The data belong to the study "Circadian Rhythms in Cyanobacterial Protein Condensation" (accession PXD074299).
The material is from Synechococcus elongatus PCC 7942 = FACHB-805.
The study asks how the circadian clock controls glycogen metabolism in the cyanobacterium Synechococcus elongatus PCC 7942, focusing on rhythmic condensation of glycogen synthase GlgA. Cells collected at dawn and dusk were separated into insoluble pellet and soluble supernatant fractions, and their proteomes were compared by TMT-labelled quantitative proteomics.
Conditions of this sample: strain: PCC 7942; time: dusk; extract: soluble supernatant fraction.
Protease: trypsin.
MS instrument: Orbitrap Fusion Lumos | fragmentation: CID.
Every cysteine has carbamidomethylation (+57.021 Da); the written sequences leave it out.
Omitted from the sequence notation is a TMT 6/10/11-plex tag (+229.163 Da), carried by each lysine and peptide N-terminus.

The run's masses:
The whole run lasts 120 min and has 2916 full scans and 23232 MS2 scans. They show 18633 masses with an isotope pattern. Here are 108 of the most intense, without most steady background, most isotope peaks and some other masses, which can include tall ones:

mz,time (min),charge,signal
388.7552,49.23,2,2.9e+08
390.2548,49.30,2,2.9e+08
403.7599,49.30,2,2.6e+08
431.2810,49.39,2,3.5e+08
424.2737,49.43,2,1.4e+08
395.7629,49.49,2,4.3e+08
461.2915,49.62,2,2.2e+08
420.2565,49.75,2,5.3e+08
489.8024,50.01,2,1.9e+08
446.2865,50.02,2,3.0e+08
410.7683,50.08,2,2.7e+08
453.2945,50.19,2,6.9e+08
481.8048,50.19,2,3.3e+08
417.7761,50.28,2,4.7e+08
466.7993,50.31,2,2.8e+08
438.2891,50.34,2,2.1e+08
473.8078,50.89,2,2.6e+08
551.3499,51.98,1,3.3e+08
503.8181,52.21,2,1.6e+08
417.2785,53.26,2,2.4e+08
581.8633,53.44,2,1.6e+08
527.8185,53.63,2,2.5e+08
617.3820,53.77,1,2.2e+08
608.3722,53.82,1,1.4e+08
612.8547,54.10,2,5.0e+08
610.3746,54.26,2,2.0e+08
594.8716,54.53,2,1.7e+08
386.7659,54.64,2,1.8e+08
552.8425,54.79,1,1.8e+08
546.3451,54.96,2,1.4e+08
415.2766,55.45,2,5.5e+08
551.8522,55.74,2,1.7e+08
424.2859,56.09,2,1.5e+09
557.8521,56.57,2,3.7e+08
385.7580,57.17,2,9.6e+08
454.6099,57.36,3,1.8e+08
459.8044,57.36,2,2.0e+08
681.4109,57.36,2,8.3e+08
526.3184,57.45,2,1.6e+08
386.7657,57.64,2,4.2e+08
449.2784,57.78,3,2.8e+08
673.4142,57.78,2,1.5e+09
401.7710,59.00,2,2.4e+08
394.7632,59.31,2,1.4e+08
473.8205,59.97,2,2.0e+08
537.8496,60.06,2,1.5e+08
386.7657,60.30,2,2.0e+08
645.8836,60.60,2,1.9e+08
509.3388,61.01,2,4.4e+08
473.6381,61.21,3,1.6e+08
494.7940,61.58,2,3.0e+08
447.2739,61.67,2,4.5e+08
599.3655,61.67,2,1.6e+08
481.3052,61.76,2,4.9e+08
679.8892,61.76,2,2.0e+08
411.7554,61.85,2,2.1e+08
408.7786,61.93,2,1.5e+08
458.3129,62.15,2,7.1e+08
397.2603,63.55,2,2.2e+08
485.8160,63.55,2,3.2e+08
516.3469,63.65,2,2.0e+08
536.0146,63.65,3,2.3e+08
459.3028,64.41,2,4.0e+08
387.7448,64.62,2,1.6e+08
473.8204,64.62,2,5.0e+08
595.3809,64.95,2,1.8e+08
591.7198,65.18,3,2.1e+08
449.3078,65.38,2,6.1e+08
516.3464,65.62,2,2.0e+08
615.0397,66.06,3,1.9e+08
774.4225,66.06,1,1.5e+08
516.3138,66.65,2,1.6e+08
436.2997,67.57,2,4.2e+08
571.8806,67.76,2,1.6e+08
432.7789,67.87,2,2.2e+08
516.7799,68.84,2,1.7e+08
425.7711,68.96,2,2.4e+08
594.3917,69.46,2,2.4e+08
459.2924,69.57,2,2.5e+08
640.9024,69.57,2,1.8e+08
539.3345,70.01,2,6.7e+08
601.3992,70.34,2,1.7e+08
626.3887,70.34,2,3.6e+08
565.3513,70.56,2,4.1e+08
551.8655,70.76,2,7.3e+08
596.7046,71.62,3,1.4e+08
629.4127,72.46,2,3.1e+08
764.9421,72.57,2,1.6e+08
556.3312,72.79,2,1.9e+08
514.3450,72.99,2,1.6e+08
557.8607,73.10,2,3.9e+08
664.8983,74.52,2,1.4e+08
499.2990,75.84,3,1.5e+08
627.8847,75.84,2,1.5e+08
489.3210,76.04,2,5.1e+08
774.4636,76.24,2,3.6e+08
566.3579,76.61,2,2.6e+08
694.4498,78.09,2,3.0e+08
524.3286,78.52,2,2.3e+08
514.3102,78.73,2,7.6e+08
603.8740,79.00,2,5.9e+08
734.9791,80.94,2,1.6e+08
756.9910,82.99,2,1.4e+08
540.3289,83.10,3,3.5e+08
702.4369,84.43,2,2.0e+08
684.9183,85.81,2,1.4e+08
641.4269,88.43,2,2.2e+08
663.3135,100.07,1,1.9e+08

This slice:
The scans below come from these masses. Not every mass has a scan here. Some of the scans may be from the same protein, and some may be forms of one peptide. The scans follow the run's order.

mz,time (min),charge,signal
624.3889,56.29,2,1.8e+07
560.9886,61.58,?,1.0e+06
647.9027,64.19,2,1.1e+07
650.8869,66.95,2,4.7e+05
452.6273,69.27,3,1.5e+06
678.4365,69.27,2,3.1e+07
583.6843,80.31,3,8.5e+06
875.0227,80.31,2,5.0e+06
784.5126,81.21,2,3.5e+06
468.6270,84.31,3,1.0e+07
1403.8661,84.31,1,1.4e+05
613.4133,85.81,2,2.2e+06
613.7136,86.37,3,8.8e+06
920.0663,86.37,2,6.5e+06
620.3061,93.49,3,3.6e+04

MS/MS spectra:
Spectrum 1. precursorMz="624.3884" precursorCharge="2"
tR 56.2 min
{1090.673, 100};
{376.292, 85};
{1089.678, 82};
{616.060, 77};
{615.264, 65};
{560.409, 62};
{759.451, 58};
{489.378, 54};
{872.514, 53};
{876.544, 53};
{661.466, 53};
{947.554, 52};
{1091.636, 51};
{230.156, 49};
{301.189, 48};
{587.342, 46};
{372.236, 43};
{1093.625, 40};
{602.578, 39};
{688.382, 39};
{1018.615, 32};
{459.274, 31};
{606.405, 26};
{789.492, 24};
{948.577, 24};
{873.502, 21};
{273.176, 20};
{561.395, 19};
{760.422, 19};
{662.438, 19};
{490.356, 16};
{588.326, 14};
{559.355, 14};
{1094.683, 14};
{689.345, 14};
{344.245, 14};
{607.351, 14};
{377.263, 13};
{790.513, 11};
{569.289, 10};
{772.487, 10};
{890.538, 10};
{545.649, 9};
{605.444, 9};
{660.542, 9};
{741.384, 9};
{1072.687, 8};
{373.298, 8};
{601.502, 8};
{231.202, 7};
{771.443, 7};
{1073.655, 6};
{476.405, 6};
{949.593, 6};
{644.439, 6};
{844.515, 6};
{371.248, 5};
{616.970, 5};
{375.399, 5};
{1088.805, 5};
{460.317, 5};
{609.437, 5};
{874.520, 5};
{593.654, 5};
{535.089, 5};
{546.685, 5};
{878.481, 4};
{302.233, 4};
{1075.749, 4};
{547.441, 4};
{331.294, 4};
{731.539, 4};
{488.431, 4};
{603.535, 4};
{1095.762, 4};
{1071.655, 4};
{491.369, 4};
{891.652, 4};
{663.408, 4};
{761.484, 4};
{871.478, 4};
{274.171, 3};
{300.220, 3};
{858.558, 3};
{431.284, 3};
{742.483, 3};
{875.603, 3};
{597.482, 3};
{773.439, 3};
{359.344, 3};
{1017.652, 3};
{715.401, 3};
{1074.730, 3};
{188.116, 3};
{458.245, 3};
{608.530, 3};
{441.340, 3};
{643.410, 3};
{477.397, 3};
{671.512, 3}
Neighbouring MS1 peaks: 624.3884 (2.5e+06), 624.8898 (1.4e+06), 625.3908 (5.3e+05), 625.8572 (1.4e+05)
Proposed sequence: AASQTALK (confident)
Peak labels:
344.245	a2
372.236	b2
376.292	y1
431.284	a3
459.274	b3
489.378	y2
560.409	y3
587.342	b4
643.410	y4-18
644.439	y4-17
661.466	y4
688.382	b5
741.384	b6-18
759.451	b6
772.487	y5-17
789.492	y5
844.515	a7
858.558	y6-18
872.514	b7
876.544	y6
947.554	y7

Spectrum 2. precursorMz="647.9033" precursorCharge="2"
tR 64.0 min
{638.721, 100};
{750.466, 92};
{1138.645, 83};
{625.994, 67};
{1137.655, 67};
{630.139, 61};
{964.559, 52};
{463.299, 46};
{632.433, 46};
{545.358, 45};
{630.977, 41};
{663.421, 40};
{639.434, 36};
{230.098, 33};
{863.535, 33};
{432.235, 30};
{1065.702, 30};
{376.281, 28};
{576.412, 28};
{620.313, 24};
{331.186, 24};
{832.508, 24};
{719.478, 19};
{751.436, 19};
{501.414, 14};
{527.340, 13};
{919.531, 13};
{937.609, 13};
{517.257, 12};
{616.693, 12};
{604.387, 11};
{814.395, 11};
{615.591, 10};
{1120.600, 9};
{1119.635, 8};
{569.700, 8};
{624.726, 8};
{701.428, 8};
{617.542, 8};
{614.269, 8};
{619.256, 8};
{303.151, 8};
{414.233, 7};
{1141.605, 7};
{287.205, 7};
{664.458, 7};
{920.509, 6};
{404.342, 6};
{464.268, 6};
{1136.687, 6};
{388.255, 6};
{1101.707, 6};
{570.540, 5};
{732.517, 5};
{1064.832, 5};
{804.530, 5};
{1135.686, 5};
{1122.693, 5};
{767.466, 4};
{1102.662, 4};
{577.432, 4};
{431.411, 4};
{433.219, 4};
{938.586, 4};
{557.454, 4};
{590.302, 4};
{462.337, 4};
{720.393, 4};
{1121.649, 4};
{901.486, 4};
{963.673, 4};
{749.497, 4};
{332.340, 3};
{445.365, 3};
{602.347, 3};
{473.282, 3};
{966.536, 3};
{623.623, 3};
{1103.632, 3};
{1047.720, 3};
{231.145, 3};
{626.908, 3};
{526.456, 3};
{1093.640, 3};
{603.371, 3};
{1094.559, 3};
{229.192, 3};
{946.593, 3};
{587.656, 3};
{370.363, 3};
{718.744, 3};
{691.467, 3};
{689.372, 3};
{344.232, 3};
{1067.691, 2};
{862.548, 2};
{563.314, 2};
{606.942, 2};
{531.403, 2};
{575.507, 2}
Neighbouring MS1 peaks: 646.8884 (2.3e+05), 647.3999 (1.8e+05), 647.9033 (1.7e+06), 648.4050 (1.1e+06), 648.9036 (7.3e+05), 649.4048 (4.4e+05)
Proposed sequence: TTLSSLSK (confident)
Peak labels:
376.281	y1
463.299	y2
527.340	b3-18
545.358	b3
576.412	y3
663.421	y4
701.428	b5-18
750.466	y5
832.508	b6
863.535	y6
901.486	b7-18
919.531	b7
946.593	y7-18
964.559	y7

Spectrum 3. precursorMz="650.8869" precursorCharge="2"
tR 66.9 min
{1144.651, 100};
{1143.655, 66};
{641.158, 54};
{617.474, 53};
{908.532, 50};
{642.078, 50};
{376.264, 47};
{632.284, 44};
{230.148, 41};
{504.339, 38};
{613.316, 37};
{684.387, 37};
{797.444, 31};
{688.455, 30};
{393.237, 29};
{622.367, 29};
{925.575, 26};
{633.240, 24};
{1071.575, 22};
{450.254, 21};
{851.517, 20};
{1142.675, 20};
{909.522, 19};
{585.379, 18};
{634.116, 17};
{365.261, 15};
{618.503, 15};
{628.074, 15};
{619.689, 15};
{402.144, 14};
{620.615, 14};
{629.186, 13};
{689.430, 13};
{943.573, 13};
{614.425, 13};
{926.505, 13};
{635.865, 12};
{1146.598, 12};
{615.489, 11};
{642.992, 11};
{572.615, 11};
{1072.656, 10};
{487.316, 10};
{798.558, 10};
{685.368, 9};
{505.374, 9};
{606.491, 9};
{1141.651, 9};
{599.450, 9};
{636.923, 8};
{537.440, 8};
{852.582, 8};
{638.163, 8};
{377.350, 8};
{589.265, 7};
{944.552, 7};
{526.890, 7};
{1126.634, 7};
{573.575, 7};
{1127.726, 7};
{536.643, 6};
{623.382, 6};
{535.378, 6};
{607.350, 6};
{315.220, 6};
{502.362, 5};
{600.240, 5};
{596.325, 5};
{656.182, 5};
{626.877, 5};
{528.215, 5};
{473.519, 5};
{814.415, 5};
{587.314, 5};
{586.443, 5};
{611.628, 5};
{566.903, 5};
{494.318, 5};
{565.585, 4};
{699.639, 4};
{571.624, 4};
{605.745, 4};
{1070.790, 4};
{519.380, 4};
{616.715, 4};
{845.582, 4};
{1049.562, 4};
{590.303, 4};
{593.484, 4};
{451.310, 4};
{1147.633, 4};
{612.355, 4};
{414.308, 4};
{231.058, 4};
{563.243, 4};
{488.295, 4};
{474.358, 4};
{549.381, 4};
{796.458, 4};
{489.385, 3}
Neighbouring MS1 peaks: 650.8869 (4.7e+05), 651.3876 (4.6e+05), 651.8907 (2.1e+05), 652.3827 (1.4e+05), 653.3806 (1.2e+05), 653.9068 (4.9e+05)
Proposed sequence: YGYALQK (confident)
Peak labels:
376.264	y1
393.237	b1
450.254	b2
487.316	y2-17
504.339	y2
613.316	b3
688.455	y4
797.444	b5
851.517	y5
908.532	y6
909.522	y6 isotope

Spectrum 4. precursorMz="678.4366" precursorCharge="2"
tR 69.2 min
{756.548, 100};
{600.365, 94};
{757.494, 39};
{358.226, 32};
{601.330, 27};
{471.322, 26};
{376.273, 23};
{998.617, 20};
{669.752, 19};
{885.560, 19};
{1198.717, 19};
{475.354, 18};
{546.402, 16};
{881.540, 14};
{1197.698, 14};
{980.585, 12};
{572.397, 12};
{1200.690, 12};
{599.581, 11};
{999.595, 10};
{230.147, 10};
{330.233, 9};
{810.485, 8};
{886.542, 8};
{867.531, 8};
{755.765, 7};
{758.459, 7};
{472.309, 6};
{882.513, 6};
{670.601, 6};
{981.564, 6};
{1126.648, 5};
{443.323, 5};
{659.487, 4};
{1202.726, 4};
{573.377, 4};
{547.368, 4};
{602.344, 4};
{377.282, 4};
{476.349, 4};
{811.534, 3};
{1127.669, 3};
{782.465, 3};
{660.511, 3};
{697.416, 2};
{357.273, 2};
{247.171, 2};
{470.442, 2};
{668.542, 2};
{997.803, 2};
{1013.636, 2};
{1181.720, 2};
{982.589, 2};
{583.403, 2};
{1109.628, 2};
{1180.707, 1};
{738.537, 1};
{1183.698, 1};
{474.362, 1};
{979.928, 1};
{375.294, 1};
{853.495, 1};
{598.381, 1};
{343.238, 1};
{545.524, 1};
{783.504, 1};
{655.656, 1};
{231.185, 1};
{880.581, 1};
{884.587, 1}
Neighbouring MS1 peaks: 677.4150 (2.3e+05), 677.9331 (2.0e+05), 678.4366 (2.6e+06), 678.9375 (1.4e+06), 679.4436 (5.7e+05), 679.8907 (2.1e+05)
Proposed sequence: QLEPLAVK (confident)
Peak labels:
330.233	y4^2+
358.226	b1
376.273	y1
377.282	y1 isotope
443.323	a2
471.322	b2
475.354	y2
546.402	y3
600.365	b3
659.487	y4
697.416	b4
756.548	y5
810.485	b5
867.531	y6-18
881.540	b6
885.560	y6
980.585	b7
998.617	y7

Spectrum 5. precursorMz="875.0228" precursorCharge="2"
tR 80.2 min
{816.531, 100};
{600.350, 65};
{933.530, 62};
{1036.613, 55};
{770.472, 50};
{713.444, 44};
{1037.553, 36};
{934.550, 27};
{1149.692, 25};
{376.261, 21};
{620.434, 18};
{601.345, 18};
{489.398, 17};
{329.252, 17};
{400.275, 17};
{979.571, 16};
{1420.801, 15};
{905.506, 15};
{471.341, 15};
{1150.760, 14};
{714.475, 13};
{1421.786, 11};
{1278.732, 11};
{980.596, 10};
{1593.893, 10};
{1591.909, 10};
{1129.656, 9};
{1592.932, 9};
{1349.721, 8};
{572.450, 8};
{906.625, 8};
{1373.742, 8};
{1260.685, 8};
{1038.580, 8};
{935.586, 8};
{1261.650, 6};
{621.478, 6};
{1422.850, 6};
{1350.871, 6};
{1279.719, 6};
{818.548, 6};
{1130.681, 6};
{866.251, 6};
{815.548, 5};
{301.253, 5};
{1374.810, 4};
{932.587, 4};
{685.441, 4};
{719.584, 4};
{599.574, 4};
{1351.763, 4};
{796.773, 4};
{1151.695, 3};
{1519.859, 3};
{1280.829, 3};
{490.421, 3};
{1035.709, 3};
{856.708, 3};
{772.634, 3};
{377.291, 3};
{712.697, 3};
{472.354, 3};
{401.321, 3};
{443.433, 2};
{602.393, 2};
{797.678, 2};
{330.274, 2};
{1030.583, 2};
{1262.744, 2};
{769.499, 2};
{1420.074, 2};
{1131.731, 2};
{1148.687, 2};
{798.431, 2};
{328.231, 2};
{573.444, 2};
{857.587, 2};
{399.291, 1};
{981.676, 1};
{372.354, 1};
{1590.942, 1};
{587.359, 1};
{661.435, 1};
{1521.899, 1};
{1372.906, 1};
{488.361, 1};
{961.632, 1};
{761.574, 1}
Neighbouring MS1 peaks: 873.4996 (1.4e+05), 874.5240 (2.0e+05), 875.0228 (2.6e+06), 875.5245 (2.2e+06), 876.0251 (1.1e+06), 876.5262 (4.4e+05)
Proposed sequence: VAAEIGYPVMIK (confident)
Peak labels:
301.253	a1
376.261	y1
400.275	b2
600.350	b4
601.345	b4 isotope
602.393	y3-18
685.441	a5
713.444	b5
770.472	b6
816.531	y5
933.530	b7
979.571	y6
1030.583	b8
1036.613	y7
1129.656	b9
1149.692	y8
1260.685	b10
1278.732	y9
1279.719	y9 isotope
1349.721	y10
1373.742	b11
1420.801	y11
1421.786	y11 isotope

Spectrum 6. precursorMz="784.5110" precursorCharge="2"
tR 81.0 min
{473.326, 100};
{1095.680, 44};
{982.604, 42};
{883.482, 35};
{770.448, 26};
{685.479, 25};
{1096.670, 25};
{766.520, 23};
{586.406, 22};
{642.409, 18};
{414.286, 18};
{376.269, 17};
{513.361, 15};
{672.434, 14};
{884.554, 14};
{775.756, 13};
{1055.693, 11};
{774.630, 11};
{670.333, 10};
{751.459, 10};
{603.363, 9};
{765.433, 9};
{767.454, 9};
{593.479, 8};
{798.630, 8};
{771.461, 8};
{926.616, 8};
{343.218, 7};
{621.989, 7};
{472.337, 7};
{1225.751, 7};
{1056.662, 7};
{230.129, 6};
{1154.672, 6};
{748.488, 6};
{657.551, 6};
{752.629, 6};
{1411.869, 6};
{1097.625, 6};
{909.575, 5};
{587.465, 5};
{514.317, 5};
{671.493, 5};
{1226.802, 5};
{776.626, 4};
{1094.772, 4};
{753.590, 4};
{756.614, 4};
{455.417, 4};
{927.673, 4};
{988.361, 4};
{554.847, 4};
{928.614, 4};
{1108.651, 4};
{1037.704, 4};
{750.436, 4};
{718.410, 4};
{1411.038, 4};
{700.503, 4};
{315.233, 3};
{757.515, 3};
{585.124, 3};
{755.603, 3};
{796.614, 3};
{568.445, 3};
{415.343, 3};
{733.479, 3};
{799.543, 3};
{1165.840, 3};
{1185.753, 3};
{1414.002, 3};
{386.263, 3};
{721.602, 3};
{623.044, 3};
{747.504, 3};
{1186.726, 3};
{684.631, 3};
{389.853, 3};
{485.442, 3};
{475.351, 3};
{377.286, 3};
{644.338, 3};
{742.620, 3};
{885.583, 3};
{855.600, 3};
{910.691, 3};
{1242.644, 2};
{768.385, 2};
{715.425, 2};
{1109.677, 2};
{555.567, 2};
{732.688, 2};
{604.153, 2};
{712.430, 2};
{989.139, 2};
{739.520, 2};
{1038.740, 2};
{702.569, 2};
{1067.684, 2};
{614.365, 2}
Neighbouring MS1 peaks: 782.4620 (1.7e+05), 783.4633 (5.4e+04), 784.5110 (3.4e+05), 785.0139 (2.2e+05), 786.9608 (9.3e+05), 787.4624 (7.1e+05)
Proposed sequence: LAVEQIVLPK (confident)
Peak labels:
376.269	y1
414.286	b2
473.326	y2
513.361	b3
586.406	y3
642.409	b4
685.479	y4
770.448	b5
771.461	b5 isotope
909.575	y6-17
926.616	y6
982.604	b7
1055.693	y7
1067.684	a8
1095.680	b8
1096.670	b8 isotope
1225.751	y9

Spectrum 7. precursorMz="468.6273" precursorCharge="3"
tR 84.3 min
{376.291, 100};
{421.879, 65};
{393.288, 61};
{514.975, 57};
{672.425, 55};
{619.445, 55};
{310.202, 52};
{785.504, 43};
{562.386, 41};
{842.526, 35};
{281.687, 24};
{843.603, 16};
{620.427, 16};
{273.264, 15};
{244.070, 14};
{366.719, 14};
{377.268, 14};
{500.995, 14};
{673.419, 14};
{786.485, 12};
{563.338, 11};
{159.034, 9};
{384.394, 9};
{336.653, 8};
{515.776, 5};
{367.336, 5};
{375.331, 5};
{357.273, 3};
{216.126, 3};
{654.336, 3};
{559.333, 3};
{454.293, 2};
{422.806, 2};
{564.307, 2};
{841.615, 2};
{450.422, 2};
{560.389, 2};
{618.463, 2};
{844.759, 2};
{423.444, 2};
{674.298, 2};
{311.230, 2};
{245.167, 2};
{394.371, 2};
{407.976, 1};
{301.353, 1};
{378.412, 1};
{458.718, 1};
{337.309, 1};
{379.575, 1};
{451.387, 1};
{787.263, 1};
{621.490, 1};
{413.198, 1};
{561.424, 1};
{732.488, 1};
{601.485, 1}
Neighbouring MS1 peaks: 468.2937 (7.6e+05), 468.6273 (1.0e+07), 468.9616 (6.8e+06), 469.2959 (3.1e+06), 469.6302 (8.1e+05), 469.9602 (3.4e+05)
Proposed sequence: VTEILGWK (confident)
Peak labels:
281.687	y2^2+
310.202	y3^2+
376.291	y1
559.333	b3
562.386	y2
672.425	b4
673.419	b4 isotope
732.488	y4
785.504	b5
842.526	b6

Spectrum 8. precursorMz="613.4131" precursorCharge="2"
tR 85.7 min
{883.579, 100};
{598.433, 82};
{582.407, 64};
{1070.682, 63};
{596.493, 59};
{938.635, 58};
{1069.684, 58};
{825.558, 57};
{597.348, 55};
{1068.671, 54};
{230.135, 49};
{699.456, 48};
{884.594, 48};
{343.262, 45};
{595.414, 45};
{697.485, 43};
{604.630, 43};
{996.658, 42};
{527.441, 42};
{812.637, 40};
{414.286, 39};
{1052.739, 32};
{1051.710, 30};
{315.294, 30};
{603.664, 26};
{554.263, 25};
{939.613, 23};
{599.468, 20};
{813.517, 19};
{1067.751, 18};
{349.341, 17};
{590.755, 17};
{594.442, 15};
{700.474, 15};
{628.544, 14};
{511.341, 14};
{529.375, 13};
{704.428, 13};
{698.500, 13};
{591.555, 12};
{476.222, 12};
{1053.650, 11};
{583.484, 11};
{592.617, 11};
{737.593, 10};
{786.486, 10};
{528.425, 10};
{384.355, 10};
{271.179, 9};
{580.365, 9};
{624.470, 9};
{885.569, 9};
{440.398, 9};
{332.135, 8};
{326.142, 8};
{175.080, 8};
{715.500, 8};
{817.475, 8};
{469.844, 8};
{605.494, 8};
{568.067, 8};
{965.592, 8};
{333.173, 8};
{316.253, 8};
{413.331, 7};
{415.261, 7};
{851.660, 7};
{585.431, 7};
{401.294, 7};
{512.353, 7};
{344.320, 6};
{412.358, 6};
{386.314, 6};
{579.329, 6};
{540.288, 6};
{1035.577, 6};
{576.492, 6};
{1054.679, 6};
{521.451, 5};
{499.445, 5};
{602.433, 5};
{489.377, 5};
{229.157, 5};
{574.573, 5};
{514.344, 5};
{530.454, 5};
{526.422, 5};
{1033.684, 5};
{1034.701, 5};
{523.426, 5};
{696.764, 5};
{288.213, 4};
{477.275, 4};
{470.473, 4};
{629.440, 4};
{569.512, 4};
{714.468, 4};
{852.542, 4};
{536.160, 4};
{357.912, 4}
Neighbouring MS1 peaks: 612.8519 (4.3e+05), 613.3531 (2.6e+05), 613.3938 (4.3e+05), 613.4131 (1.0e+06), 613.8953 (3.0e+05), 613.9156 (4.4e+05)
Proposed sequence: LALAVQLIR (confident)
Peak labels:
271.179	y2-17
288.213	y2
343.262	b1
386.314	a2
401.294	y3
414.286	b2
511.341	y4-18
512.353	y4-18 isotope
598.433	b4
697.485	b5
698.500	b5 isotope
699.456	y6
825.558	b6
883.579	y8
884.594	y8 isotope
938.635	b7
1033.684	b8-18
1034.701	b8-17
1051.710	b8

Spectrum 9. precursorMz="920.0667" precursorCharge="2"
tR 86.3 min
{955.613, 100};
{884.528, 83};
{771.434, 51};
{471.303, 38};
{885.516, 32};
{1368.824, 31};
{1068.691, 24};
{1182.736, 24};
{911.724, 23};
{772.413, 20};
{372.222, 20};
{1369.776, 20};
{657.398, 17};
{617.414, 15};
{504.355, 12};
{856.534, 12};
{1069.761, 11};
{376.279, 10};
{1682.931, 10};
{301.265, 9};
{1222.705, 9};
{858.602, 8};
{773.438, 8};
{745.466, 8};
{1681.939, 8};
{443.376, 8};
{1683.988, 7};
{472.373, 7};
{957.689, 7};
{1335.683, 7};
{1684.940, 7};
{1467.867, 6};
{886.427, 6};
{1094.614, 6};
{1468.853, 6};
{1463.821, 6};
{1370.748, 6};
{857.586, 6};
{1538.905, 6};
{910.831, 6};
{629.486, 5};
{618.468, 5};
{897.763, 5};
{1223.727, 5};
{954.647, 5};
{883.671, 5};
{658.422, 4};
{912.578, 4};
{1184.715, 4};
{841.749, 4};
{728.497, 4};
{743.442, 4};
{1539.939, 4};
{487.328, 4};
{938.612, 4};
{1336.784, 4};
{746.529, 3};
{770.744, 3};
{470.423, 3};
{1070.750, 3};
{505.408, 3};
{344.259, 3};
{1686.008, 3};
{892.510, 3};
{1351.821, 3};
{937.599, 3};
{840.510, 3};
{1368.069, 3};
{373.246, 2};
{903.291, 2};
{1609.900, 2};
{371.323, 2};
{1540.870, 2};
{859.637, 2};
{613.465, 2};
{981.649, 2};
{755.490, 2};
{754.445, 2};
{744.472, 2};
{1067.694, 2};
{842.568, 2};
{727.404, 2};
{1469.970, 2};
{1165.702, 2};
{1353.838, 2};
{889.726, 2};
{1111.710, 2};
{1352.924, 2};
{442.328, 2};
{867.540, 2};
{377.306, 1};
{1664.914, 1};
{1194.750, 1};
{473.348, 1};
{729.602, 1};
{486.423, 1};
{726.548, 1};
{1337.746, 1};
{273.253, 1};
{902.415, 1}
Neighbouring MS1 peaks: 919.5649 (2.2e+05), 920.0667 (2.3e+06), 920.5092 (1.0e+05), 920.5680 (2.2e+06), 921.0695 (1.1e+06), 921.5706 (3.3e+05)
Proposed sequence: AAVWNLPLQLQK (confident)
Peak labels:
344.259	a2
376.279	y1
471.303	b3
617.414	y3
657.398	b4
743.442	a5
745.466	y4
771.434	b5
884.528	b6
885.516	b6 isotope
938.612	y6-17
955.613	y6
1068.691	y7
1094.614	b8
1165.702	y8-17
1182.736	y8
1222.705	b9
1223.727	b9 isotope
1351.821	y9-17
1368.824	y9
1463.821	b11
1467.867	y10
1468.853	y10 isotope
1538.905	y11

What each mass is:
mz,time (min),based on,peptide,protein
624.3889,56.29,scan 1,AASQTALK,Methyl-accepting chemotaxis sensory transducer (Q31PH4)
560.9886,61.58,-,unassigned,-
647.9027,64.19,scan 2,TTLSSLSK,tpiA
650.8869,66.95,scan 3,YGYALQK,rpoB
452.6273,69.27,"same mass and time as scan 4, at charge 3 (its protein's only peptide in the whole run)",QLEPLAVK,Methyl-accepting chemotaxis sensory transducer with phytochrome sensor (Q31PY1) (rests on one peptide)
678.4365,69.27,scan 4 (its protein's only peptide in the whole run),QLEPLAVK,Methyl-accepting chemotaxis sensory transducer with phytochrome sensor (Q31PY1) (rests on one peptide)
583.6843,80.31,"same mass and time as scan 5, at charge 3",VAAEIGYPVMIK,accC
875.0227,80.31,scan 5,VAAEIGYPVMIK,accC
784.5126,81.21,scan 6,LAVEQIVLPK,Single-stranded nucleic acid binding R3H (Q31QL2)
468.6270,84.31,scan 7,VTEILGWK,ppa
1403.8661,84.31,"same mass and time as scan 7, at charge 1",VTEILGWK,ppa
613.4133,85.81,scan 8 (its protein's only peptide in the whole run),LALAVQLIR,ATPase (Q31QS7) (rests on one peptide)
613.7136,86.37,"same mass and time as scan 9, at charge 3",AAVWNLPLQLQK,Methylase involved in ubiquinone/menaquinone biosynthesis-like (Q31S91)
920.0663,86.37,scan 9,AAVWNLPLQLQK,Methylase involved in ubiquinone/menaquinone biosynthesis-like (Q31S91)
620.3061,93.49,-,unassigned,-